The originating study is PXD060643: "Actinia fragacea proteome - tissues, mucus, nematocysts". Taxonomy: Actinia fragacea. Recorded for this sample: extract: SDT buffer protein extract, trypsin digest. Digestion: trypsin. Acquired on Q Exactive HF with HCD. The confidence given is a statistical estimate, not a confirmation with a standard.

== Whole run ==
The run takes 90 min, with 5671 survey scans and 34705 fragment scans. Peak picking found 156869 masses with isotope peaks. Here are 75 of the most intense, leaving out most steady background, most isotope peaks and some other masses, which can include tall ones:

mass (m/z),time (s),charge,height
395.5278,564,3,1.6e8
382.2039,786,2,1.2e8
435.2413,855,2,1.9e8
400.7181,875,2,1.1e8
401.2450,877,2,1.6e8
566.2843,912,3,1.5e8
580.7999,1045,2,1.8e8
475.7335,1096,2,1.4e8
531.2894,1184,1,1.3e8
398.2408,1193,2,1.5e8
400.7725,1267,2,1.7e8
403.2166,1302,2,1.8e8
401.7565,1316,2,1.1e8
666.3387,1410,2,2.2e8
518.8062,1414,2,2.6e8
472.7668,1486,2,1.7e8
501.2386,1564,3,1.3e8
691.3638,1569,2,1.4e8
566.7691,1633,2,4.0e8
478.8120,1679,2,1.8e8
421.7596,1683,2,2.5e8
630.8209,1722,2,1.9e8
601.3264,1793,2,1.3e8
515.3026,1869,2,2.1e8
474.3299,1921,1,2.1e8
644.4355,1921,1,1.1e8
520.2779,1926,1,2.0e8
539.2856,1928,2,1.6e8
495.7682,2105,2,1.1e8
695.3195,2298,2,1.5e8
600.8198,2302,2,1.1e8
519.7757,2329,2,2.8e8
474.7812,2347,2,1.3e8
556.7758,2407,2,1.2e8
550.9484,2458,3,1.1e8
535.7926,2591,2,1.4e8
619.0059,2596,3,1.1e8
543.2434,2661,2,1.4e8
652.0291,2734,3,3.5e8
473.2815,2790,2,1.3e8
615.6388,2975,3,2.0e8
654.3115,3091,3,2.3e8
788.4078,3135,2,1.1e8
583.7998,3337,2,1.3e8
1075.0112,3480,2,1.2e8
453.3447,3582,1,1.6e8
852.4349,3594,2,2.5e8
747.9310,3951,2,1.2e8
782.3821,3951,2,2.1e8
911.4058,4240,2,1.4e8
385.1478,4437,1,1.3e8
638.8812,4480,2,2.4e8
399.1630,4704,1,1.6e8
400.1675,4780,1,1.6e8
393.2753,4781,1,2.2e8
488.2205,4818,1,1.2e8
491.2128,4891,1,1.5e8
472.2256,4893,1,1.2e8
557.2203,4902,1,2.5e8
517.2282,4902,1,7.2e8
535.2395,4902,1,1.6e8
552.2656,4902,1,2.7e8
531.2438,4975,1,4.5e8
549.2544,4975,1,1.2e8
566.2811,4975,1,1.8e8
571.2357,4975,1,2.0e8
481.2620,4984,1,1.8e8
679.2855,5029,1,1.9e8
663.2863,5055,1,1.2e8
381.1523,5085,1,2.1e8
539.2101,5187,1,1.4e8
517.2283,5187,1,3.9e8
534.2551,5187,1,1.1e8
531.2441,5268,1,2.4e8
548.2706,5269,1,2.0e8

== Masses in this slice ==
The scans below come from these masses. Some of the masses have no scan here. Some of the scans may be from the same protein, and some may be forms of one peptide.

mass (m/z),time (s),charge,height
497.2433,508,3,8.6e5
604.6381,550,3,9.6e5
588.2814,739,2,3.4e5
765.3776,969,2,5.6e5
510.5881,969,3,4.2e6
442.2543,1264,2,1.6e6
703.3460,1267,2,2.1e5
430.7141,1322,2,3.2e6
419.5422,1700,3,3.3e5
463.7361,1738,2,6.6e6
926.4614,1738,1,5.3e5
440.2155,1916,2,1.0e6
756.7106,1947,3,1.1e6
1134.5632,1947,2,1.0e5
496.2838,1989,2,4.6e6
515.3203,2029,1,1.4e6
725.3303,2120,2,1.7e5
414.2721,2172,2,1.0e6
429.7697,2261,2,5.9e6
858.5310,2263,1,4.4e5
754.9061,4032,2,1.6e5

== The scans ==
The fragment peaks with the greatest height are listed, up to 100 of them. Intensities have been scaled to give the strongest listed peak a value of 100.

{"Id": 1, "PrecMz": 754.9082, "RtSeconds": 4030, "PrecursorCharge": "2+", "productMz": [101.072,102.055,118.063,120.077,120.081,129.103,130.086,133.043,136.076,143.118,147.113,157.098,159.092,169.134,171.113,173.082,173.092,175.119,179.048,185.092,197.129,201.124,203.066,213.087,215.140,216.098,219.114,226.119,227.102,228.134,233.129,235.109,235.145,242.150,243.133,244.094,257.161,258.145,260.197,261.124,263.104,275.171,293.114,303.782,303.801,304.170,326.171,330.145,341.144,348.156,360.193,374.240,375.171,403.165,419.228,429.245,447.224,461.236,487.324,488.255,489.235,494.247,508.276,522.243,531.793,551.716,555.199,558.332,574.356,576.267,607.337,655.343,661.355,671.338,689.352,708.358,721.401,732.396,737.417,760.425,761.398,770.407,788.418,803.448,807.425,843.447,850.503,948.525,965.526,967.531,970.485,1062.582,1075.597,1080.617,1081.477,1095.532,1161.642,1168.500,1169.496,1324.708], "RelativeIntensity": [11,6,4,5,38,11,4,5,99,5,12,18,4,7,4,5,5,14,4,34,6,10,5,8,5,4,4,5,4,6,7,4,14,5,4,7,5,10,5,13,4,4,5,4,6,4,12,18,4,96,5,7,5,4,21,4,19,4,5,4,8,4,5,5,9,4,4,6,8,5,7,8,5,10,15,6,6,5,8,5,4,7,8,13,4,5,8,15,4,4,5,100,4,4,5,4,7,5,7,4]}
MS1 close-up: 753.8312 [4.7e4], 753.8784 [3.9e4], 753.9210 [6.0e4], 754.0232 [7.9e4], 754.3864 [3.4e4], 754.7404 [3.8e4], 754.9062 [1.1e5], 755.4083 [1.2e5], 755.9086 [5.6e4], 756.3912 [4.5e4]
Top candidate: SPYVPDLYSLVQK, probability 0.99
Assignments: imm Q 101.072, y1-H2O 129.103, y1-NH3 130.086, imm Y 136.076, y1 147.113, a2 157.098, VP-CO internal 169.134, b2 185.092, VP internal 197.129, SL internal 201.124, PD internal 213.087, VQ internal 228.134, PY-CO internal 233.129, y2-H2O 257.161, y2-NH3 258.145, PY internal 261.124, y2 275.171, PDL internal 326.171, b3-H2O 330.145, b3 348.156, PYV internal 360.193, y3 374.240, a4 419.228, b4 447.224, y4 487.324, PDLY internal 489.235, y9(2+) 531.793, y5 574.356, PDLYS internal 576.267, PDLYSL internal 689.352, y6 737.417, y7 850.503, y8 965.526, y9 1062.582, y10 1161.642, y11 1324.708

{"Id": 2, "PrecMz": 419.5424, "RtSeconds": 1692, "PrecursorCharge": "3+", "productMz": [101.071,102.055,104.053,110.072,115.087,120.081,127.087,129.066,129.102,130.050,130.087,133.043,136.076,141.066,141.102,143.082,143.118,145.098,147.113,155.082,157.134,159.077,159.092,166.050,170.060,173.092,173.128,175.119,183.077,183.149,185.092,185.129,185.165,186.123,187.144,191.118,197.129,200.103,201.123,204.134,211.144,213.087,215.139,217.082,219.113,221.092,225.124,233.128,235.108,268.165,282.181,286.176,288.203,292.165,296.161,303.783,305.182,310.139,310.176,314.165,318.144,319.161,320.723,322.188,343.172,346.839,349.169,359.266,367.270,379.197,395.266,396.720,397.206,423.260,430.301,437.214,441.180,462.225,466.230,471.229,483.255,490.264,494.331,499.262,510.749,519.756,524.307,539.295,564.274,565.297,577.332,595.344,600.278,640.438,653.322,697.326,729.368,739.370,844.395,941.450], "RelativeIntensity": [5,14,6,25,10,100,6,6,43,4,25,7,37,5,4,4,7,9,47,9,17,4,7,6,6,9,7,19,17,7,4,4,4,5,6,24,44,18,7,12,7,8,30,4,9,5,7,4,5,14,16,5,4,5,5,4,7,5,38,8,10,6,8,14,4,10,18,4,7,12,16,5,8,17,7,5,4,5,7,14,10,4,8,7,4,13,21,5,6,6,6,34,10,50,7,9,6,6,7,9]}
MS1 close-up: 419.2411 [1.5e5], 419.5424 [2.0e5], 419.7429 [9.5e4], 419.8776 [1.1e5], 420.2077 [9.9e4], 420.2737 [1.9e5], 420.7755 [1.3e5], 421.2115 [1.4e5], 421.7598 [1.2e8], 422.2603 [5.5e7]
Top candidate: FAPPDMVGHTGK, probability 0.99
Assignments: imm M 104.053, imm H 110.072, imm F 120.081, y1-H2O 129.102, y1-NH3 130.087, y1 147.113, y2-H2O 186.123, a2 191.118, y2 204.134, b2 219.113, y3 305.182, PPD internal 310.139, y10(3+) 346.839, PPDM internal 441.180, y9-H2O(2+) 462.225, y9(2+) 471.229, y5 499.262, y10-H2O(2+) 510.749, y10(2+) 519.756, y7 729.368, y8 844.395, y9 941.450

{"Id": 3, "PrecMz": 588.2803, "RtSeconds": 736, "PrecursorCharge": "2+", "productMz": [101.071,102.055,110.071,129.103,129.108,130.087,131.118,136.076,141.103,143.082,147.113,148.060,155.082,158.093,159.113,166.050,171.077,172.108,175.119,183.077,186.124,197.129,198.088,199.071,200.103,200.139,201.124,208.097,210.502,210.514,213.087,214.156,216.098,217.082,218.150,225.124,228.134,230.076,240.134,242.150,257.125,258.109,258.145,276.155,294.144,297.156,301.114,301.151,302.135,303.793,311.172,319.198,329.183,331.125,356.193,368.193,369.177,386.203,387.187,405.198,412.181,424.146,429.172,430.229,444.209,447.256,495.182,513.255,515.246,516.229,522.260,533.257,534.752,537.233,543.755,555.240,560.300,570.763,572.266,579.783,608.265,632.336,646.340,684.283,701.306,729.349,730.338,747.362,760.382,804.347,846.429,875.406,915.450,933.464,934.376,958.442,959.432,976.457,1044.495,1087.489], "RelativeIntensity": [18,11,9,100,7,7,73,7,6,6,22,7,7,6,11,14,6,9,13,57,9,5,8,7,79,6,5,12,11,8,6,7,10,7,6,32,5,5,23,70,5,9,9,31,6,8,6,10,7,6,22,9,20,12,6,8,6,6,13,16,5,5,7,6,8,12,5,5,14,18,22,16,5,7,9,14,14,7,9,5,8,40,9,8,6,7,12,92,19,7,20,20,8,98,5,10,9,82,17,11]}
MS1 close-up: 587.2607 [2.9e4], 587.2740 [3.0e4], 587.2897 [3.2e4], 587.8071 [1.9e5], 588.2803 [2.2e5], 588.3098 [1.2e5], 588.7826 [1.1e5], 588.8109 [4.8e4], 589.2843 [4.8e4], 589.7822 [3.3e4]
Top candidate: no confident match

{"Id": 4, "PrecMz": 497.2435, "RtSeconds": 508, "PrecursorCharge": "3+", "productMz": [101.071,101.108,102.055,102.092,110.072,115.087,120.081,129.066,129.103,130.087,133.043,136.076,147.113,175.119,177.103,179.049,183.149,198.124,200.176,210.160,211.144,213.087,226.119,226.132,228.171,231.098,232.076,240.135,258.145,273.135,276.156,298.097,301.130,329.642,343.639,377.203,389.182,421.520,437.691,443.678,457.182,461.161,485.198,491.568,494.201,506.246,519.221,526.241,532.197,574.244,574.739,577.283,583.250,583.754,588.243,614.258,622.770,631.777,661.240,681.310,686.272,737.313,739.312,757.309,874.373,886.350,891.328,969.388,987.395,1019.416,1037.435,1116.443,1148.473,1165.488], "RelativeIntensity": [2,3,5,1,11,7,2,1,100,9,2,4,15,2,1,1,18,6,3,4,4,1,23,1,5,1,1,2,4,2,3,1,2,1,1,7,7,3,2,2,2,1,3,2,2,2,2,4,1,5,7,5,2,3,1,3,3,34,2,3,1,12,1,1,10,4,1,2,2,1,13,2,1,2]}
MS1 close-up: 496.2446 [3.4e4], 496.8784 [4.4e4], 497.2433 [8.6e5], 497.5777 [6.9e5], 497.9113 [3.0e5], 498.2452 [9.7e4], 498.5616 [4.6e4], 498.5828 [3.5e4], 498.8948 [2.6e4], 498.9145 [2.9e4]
Top candidate: KVPQYHC[Carbamidomethyl]AETEK, probability 0.99
Assignments: imm Q 101.071, a1 101.108, imm E 102.055, imm H 110.072, y1-H2O 129.103, y1-NH3 130.087, imm C(cam) 133.043, imm Y 136.076, y1 147.113, PQ-CO internal 198.124, a2 200.176, b2-H2O 210.160, b2-NH3 211.144, ET-H2O internal 213.087, PQ internal 226.119, b2 228.171, ET internal 231.098, C[Carbamidomethyl]A internal 232.076, y2-H2O 258.145, YH-CO internal 273.135, y2 276.156, HC[Carbamidomethyl] internal 298.097, YH internal 301.130, y3 377.203, PQY internal 389.182, y10(3+) 421.520, y7(2+) 437.691, YHC[Carbamidomethyl] internal 461.161, precursor-NH3(3+) 491.568, y4 506.246, y8(2+) 519.221, PQYH internal 526.241, YHC[Carbamidomethyl]A internal 532.197, y9-H2O(2+) 574.244, y9-NH3(2+) 574.739, y5 577.283, y9(2+) 583.250, y10-H2O(2+) 622.770, y10(2+) 631.777, y11(2+) 681.310, PQYHC[Carbamidomethyl] internal 686.272, y6 737.313, PQYHC[Carbamidomethyl]A internal 757.309, y7 874.373, y8-H2O 1019.416, y8 1037.435, y9-NH3 1148.473, y9 1165.488

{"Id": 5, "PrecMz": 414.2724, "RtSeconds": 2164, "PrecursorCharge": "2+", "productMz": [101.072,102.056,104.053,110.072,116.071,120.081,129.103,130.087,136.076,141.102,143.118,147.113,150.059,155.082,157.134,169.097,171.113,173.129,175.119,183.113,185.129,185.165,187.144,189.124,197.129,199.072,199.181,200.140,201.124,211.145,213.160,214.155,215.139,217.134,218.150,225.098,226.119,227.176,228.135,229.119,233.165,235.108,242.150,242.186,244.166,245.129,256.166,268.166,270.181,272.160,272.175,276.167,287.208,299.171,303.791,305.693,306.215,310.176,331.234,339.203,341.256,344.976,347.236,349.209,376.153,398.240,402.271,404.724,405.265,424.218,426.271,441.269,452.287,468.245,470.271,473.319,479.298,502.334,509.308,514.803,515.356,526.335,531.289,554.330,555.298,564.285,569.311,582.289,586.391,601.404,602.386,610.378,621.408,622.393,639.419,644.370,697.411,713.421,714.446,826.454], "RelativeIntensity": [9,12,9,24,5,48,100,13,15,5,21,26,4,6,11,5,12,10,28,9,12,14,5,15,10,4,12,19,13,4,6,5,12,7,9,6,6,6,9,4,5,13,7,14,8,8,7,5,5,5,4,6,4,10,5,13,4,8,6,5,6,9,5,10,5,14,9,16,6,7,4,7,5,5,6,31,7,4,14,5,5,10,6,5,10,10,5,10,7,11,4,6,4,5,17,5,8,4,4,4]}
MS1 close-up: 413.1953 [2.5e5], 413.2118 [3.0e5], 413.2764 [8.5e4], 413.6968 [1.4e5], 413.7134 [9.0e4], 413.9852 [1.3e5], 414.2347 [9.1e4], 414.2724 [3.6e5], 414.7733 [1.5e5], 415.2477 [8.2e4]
Top candidate: LQALAAIK, probability 0.90
Assignments: imm Q 101.072, y1-H2O 129.103, y1-NH3 130.087, y1 147.113, a2 214.155, b2 242.150, y2-H2O 242.186, y3 331.234, y4 402.271, precursor-H2O(2+) 405.265, b4 426.271, b5-H2O 479.298, y5 515.356, y6 586.391, y7 714.446

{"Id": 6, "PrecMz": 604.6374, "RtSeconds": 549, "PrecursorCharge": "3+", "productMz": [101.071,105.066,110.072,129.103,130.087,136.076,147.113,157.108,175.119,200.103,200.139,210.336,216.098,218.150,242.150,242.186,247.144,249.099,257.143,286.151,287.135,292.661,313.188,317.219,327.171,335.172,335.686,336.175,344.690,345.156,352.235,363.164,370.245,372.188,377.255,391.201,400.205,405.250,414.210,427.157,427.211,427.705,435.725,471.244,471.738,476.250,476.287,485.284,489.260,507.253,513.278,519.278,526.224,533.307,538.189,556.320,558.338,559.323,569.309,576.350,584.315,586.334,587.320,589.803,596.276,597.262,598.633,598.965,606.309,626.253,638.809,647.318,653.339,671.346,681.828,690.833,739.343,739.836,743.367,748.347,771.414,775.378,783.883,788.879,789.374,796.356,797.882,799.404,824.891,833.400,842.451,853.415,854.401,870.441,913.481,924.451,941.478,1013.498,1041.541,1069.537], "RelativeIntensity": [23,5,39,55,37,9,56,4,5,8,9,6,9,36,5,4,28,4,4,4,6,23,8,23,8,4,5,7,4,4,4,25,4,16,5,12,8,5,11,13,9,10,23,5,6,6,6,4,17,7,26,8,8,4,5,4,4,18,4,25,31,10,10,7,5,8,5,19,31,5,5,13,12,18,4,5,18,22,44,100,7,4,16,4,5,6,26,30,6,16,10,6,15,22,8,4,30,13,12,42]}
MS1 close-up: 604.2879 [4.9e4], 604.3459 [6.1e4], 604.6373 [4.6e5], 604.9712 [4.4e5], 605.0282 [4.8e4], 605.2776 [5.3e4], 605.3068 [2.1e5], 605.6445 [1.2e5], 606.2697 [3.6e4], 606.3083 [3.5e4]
Top candidate: REQVASQAAQHSSDVAK, probability 0.99
Assignments: imm Q 101.071, imm H 110.072, y1-H2O 129.103, y1-NH3 130.087, y1 147.113, QA internal 200.103, y2-H2O 200.139, SQ internal 216.098, y2 218.150, b4(2+) 257.143, b2 286.151, ASQ internal 287.135, b5(2+) 292.661, y3 317.219, b6-H2O(2+) 327.171, b6(2+) 336.175, y7(2+) 372.188, b7-H2O(2+) 391.201, b7(2+) 400.205, b3 414.210, HSSD internal 427.157, b8-NH3(2+) 427.211, y8-NH3(2+) 427.705, b8(2+) 435.725, b9(2+) 471.244, y9(2+) 471.738, a4 485.284, y10(2+) 507.253, b4 513.278, y5 519.278, a5 556.320, b5 584.315, precursor-H2O(3+) 598.633, precursor-NH3(3+) 598.965, y6 606.309, b12-NH3(2+) 638.809, b12(2+) 647.318, b6-H2O 653.339, b6 671.346, b13-H2O(2+) 681.828, b13(2+) 690.833, b14-H2O(2+) 739.343, b14-NH3(2+) 739.836, y7 743.367, b14(2+) 748.347, a7 771.414, b15-H2O(2+) 788.879, b15-NH3(2+) 789.374, b15(2+) 797.882, b7 799.404, b16-NH3(2+) 824.891, b16(2+) 833.400, a8 842.451, b8-NH3 853.415, y8-NH3 854.401, b8 870.441, a9 913.481, b9-NH3 924.451, b9 941.478, y10 1013.498, a10 1041.541, b10 1069.537

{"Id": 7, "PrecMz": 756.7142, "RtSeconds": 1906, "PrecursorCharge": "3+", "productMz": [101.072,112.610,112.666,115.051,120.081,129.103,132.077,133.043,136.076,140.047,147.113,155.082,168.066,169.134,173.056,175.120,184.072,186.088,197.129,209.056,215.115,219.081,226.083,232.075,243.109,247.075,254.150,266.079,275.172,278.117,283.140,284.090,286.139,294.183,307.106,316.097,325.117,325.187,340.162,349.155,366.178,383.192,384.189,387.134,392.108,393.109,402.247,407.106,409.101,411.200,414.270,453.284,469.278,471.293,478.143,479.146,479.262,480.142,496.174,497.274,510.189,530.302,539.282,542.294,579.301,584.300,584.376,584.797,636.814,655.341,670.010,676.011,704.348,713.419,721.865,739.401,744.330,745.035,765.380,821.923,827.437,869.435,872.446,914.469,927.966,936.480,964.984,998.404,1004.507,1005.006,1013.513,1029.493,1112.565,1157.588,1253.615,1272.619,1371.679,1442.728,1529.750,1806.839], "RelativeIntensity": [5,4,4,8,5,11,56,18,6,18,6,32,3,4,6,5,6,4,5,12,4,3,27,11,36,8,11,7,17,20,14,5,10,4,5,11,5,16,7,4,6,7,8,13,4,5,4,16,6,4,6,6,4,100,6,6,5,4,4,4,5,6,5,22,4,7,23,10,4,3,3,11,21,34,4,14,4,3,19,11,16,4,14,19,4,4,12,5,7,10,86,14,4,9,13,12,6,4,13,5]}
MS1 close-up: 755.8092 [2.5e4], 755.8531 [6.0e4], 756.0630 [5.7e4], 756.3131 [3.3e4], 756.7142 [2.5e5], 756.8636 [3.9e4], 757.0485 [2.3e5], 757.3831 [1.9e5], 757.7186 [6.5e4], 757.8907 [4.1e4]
Top candidate: NQPGQTISAVDKDSPAEQGGLR, probability 0.99
Assignments: imm Q 101.072, y1 175.120, a2 215.115, b2-NH3 226.083, b2 243.109, QPG internal 283.140, AVD internal 286.139, b3 340.162, PGQT internal 384.189, y4 402.247, QPGQ internal 411.200, PGQTI internal 497.274, y5 530.302, y11(2+) 579.301, PGQTIS internal 584.300, y12(2+) 636.814, y20(3+) 676.011, y14(2+) 721.865, y15(2+) 765.380, y16(2+) 821.923, y8 827.437, y17(2+) 872.446, y9 914.469, y18-NH3(2+) 927.966, y18(2+) 936.480, y19(2+) 964.984, y20-H2O(2+) 1004.507, y20-NH3(2+) 1005.006, y20(2+) 1013.513, y10 1029.493, y11 1157.588, y12 1272.619, y13 1371.679, y14 1442.728, y15 1529.750

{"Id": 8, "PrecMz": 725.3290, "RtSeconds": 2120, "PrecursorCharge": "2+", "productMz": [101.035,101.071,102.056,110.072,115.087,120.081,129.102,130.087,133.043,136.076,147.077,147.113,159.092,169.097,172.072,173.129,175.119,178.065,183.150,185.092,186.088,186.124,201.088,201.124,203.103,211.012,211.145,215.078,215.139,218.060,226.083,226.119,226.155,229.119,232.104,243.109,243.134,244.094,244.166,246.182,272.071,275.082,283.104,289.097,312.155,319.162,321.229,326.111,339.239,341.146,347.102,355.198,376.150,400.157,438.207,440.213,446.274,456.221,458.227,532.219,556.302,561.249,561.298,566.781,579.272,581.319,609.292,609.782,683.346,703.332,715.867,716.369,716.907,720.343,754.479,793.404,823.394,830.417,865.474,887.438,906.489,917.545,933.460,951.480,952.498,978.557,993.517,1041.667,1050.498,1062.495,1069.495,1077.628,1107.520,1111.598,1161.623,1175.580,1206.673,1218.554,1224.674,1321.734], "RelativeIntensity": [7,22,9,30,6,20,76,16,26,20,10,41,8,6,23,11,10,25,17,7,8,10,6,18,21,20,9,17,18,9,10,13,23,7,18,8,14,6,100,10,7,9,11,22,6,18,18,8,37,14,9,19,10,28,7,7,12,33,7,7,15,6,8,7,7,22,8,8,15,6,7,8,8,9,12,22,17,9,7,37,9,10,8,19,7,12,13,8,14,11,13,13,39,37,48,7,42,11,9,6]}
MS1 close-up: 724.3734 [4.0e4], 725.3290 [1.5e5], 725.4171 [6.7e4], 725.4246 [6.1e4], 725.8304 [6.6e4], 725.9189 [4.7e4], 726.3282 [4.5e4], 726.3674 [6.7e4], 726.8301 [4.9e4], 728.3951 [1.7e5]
Top candidate: [Carbamyl]-GNQGYGFNLHGDK, probability 0.85
Assignments: b1 101.035, imm Q 101.071, imm H 110.072, imm F 120.081, y1-H2O 129.102, y1-NH3 130.087, imm Y 136.076, y1 147.113, b2 215.078, y3 319.162, b3-NH3 326.111, b4 400.157, y4-H2O 438.207, y4 456.221, y11-H2O(2+) 609.292, y11-NH3(2+) 609.782, y6 683.346, y7 830.417, y8 887.438, y9 1050.498, y10 1107.520, y11-NH3 1218.554

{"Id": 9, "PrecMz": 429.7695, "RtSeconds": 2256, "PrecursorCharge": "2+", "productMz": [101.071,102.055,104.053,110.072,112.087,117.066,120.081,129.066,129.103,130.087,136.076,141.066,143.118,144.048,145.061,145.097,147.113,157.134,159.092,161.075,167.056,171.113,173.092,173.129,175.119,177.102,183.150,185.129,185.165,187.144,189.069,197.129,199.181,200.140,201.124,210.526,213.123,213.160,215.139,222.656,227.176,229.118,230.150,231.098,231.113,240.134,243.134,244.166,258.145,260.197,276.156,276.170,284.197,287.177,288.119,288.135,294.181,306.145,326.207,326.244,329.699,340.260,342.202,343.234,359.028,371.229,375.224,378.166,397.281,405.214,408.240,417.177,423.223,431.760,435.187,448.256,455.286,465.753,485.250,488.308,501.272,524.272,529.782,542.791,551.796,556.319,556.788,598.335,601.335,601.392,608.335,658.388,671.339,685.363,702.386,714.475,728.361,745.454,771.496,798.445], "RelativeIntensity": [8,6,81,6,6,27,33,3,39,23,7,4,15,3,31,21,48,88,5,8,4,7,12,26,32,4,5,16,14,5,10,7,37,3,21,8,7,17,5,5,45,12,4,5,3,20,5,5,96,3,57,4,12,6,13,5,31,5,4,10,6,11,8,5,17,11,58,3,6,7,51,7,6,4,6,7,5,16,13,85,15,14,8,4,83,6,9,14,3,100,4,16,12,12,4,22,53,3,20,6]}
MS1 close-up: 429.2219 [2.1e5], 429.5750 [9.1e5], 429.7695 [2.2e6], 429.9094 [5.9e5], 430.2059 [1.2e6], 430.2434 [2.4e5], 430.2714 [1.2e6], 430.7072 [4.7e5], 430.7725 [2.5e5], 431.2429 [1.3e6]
Top candidate: SGLLLVEK, probability 0.99
Assignments: imm E 102.055, a2 117.066, y1-H2O 129.103, y1-NH3 130.087, b2 145.061, y1 147.113, a3 230.150, b3-H2O 240.134, b3 258.145, y2 276.156, GLL internal 284.197, LLV internal 326.244, LLL internal 340.260, LVE internal 342.202, a4 343.234, b4 371.229, y3 375.224, GLLL internal 397.281, LLVE internal 455.286, y4 488.308, y5 601.392, y6 714.475, y7 771.496

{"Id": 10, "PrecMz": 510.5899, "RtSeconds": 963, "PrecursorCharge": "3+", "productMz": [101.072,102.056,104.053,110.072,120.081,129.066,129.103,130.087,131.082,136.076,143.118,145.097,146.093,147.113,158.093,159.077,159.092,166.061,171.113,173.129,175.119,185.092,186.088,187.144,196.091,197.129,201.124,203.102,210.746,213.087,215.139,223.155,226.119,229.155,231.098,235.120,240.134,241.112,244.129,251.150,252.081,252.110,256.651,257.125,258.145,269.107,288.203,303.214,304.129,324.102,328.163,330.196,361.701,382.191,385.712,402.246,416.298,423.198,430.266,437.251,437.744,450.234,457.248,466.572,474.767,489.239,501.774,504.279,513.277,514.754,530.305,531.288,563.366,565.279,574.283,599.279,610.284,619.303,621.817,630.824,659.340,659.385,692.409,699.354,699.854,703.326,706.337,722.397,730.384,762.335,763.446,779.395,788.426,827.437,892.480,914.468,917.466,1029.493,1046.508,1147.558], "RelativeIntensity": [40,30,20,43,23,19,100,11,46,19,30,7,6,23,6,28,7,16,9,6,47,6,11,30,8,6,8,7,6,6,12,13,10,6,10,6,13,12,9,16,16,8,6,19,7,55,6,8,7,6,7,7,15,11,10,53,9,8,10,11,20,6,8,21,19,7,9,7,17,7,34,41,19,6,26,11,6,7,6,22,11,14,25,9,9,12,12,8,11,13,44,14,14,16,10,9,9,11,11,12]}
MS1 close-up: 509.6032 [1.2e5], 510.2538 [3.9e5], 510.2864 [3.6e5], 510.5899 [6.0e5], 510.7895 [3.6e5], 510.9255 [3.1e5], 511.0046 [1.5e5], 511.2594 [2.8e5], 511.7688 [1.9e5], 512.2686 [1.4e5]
Compared with scan 7, this peptide measures about 738.37 Da lighter. Recurring here: that scan's y1, y4, y5, y8, y9 and y10.
Top candidate: SAVDKDSPAEQGGLR, probability 0.99
Assignments: imm Q 101.072, imm E 102.056, a2 131.082, y1-NH3 158.093, b2 159.077, y1 175.119, b3-H2O 240.134, b3 258.145, y2 288.203, y4 402.246, y5-NH3 513.277, y5 530.305, b7 703.326, y7 730.384, y8 827.437, y9 914.468, y10 1029.493

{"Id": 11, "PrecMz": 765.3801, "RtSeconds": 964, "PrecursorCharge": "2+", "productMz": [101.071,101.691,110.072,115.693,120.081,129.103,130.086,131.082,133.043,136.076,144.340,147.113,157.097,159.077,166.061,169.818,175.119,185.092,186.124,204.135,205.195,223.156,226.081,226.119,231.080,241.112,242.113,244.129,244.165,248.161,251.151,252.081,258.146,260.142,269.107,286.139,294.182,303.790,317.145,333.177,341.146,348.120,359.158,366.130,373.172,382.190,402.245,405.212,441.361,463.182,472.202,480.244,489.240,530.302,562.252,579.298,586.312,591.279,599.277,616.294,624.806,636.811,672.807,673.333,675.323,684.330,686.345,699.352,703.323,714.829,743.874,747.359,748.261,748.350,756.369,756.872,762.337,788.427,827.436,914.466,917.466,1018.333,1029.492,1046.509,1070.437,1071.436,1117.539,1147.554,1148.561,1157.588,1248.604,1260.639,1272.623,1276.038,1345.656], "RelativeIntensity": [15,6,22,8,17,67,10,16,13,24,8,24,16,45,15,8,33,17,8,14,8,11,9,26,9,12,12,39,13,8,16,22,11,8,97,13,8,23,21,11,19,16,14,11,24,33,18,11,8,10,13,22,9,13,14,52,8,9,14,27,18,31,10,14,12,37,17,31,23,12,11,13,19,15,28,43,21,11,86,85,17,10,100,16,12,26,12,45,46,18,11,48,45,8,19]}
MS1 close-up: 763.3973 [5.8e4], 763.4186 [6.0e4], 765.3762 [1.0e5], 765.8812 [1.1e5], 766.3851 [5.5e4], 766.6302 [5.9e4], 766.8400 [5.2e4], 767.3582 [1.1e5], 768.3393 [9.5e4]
Same neutral mass as scan 10, in a different charge state and at about the same time. Shared peaks include scan 10's b3, b7, y1, y4, y5, y8, y9 and y10.
Top candidate: SAVDKDSPAEQGGLR, probability 0.99
Assignments: imm Q 101.071, a2 131.082, b2 159.077, y1 175.119, b3 258.146, AVD internal 286.139, DKD internal 359.158, b4 373.172, y4 402.245, y8-H2O(2+) 405.212, y5 530.302, y11(2+) 579.298, b6 616.294, y12(2+) 636.811, y13(2+) 686.345, b7 703.323, precursor-H2O(2+) 756.369, precursor-NH3(2+) 756.872, y8 827.436, y9 914.466, y10 1029.492, y11 1157.588, y12 1272.623

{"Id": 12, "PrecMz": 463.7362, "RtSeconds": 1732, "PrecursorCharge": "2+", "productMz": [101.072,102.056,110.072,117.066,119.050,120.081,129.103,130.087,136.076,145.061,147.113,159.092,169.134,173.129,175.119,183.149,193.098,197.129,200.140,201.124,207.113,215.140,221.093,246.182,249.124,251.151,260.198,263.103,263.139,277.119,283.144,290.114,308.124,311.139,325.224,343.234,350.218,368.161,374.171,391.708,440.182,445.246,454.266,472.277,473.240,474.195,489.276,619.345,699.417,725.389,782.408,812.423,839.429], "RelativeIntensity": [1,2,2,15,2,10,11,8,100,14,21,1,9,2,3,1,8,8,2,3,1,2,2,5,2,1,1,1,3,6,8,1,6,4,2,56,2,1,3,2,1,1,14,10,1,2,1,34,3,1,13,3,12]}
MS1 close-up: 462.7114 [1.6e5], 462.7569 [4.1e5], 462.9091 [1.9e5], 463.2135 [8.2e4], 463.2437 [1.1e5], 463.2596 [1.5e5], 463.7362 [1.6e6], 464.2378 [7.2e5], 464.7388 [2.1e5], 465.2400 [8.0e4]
Top candidate: SGYFEPVK, probability 0.99
Assignments: imm E 102.056, a2 117.066, imm F 120.081, y1-H2O 129.103, y1-NH3 130.087, imm Y 136.076, b2 145.061, y1 147.113, PV-CO internal 169.134, GY-CO internal 193.098, PV internal 197.129, GY internal 221.093, y2 246.182, FE-CO internal 249.124, FE internal 277.119, YF-CO internal 283.144, b3-H2O 290.114, b3 308.124, YF internal 311.139, y3-H2O 325.224, y3 343.234, GYF internal 368.161, FEP internal 374.171, y6(2+) 391.708, YFE internal 440.182, y4-H2O 454.266, y4 472.277, FEPV internal 473.240, y5 619.345, y6 782.408, y7 839.429

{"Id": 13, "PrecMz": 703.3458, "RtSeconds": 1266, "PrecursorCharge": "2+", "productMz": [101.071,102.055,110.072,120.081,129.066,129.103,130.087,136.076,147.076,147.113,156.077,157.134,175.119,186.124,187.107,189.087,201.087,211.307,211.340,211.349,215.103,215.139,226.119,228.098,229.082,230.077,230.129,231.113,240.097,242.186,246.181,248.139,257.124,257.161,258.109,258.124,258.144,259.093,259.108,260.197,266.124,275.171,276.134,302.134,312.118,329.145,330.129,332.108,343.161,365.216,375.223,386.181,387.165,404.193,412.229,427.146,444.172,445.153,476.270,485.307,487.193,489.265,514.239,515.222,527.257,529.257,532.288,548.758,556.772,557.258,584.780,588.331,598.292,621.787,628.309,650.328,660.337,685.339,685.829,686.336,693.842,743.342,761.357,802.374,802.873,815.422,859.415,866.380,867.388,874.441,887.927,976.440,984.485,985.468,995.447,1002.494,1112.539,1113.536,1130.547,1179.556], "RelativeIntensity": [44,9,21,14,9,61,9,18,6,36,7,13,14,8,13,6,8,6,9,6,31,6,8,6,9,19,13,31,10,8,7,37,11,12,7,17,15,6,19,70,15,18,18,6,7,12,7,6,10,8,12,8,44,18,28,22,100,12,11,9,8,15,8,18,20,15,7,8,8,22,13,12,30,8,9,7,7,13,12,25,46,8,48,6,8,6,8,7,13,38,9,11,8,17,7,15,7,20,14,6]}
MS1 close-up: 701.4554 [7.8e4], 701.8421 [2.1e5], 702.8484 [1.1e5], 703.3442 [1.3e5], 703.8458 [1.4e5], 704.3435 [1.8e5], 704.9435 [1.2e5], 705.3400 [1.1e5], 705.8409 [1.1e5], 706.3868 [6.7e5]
Top candidate: QFQQLYADHQK, probability 0.99
Assignments: a1 101.071, imm H 110.072, imm F 120.081, y1-H2O 129.103, y1-NH3 130.087, imm Y 136.076, y1 147.113, a2 248.139, QQ internal 257.124, y2-H2O 257.161, b2-H2O 258.124, y2-NH3 258.144, b2-NH3 259.108, HQ internal 266.124, y2 275.171, b2 276.134, b3-H2O 386.181, b3-NH3 387.165, b3 404.193, y3 412.229, YADH internal 487.193, b4-H2O 514.239, b4-NH3 515.222, y4 527.257, y9-H2O(2+) 556.772, b9-H2O(2+) 557.258, y5 598.292, b10-NH3(2+) 621.787, b5-NH3 628.309, y6-H2O 743.342, y6 761.357, y7 874.441, y8-H2O 984.485, y8-NH3 985.468, y8 1002.494, y9-H2O 1112.539, y9-NH3 1113.536, y9 1130.547

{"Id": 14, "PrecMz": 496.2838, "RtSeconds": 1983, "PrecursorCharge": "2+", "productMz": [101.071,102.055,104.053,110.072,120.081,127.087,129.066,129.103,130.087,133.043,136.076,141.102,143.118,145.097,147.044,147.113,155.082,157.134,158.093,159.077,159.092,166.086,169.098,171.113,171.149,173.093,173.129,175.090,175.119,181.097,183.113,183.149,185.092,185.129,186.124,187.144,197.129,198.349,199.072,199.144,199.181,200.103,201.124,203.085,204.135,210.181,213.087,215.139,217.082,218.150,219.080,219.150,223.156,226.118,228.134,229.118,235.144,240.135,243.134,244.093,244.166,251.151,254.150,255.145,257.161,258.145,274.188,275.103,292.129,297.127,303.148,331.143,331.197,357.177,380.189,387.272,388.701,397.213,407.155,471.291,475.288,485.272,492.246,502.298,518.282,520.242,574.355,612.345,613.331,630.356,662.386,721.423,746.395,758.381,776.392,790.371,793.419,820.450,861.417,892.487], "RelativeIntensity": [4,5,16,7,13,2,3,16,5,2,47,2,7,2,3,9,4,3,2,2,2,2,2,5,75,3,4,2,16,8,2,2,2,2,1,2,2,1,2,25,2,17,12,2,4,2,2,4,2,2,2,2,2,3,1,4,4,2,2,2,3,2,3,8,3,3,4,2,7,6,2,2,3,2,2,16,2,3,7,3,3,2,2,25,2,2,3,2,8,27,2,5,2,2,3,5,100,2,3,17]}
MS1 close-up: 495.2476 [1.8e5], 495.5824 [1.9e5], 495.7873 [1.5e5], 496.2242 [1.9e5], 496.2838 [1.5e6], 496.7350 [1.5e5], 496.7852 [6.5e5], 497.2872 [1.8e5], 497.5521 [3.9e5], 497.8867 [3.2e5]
Top candidate: VVYQDIVR, probability 0.99
Assignments: imm Q 101.071, imm Y 136.076, y1-NH3 158.093, a2 171.149, y1 175.119, b2 199.144, DI-CO internal 201.124, DI internal 229.118, QD internal 244.093, y2-NH3 257.161, y2 274.188, YQ internal 292.129, QDI internal 357.177, y3 387.272, y6-NH3(2+) 388.701, y6(2+) 397.213, YQD internal 407.155, y4-NH3 485.272, y4 502.298, YQDI internal 520.242, y5-H2O 612.345, y5-NH3 613.331, y5 630.356, y6-NH3 776.392, y6 793.419, y7 892.487

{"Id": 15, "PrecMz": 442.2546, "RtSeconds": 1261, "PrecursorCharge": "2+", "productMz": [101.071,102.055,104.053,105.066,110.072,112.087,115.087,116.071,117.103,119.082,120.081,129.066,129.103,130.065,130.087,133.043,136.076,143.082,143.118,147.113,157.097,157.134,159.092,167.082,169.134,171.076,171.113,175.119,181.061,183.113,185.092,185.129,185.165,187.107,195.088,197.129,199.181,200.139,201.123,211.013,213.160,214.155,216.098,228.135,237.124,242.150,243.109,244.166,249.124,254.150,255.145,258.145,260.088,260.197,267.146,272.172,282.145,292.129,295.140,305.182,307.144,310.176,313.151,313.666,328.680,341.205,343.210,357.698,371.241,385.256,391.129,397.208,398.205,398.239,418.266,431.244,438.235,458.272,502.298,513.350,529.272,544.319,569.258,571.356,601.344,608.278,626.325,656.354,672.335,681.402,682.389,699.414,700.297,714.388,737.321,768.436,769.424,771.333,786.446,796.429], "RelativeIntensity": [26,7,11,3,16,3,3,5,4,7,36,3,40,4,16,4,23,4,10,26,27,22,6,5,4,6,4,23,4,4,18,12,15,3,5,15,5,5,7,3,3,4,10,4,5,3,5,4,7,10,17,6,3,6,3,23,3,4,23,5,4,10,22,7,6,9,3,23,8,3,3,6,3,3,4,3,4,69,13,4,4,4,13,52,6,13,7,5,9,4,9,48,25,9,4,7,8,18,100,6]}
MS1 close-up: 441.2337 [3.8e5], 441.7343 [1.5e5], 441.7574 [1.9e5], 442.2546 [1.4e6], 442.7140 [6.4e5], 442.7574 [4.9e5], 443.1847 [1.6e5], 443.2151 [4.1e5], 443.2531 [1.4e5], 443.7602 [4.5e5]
Top candidate: PSQISVPR, probability 0.99
Assignments: imm Q 101.071, imm R-NH3 112.087, a2 157.097, b2-H2O 167.082, VP-CO internal 169.134, y1 175.119, IS-H2O internal 183.113, b2 185.092, SV internal 187.107, VP internal 197.129, IS internal 201.123, QI-CO internal 214.155, SQ internal 216.098, QI internal 242.150, y2-NH3 255.145, y2 272.172, b3-H2O 295.140, b3 313.151, y6-H2O(2+) 341.205, y3 371.241, y4 458.272, y5 571.356, y6-H2O 681.402, y6-NH3 682.389, y6 699.414, y7-H2O 768.436, y7-NH3 769.424, y7 786.446

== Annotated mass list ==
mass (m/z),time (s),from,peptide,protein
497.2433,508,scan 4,KVPQYHC[Carbamidomethyl]AETEK,"2,3-bisphosphoglycerate-independent phosphoglycerate mutase (A0A6P8IKM3)"
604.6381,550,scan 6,REQVASQAAQHSSDVAK,Caprin-1-like (A0A6P8IND7)
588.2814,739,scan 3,unknown,-
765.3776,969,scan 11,SAVDKDSPAEQGGLR,Na(+)/H(+) exchange regulatory cofactor NHE-RF1-like (A0A6P8IG82)
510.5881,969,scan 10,SAVDKDSPAEQGGLR,Na(+)/H(+) exchange regulatory cofactor NHE-RF1-like (A0A6P8IG82)
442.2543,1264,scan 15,PSQISVPR,Na(+)/H(+) exchange regulatory cofactor NHE-RF1-like (A0A6P8IG82)
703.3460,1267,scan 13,QFQQLYADHQK,Caprin-1-like (A0A6P8IND7)
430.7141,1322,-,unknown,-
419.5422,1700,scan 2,FAPPDMVGHTGK,"2,3-bisphosphoglycerate-independent phosphoglycerate mutase (A0A6P8IKM3)"
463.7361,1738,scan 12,SGYFEPVK,Caprin-1-like (A0A6P8IND7)
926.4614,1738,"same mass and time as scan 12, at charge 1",SGYFEPVK,Caprin-1-like (A0A6P8IND7)
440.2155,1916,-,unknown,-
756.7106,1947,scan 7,NQPGQTISAVDKDSPAEQGGLR,Na(+)/H(+) exchange regulatory cofactor NHE-RF1-like (A0A6P8IG82)
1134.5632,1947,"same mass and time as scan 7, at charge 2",NQPGQTISAVDKDSPAEQGGLR,Na(+)/H(+) exchange regulatory cofactor NHE-RF1-like (A0A6P8IG82)
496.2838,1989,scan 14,VVYQDIVR,"2,3-bisphosphoglycerate-independent phosphoglycerate mutase (A0A6P8IKM3)"
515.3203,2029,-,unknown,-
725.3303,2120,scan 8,[Carbamyl]-GNQGYGFNLHGDK,Na(+)/H(+) exchange regulatory cofactor NHE-RF1-like (A0A6P8IG82)
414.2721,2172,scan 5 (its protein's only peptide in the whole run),LQALAAIK,Uncharacterized protein LOC116303534 (A0A6P8IRE5) (rests on one peptide)
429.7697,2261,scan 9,SGLLLVEK,Caprin-1-like (A0A6P8IND7)
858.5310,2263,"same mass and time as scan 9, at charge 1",SGLLLVEK,Caprin-1-like (A0A6P8IND7)
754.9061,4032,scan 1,SPYVPDLYSLVQK,RING-type E3 ubiquitin transferase (A0A6P8J6U5)

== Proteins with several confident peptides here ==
- Scans 2, 4 and 14: 3 peptides of 2,3-bisphosphoglycerate-independent phosphoglycerate mutase (LOC116302246, A0A6P8IKM3, Actinia tenebrosa). These scans cover residues 78-85, 327-338 and 401-412 of its 515 residues.
- Scans 6, 9, 12 and 13: 4 peptides of Caprin-1-like (LOC116302796, A0A6P8IND7, Actinia tenebrosa). These scans cover residues 23-30, 82-92, 100-116 and 213-220 of its 453 residues.
- Scans 7, 8, 10, 11 and 15: 4 peptides of Na(+)/H(+) exchange regulatory cofactor NHE-RF1-like (LOC116300885, A0A6P8IG82, Actinia tenebrosa). These scans cover residues 4-11 and 18-52 of its 272 residues.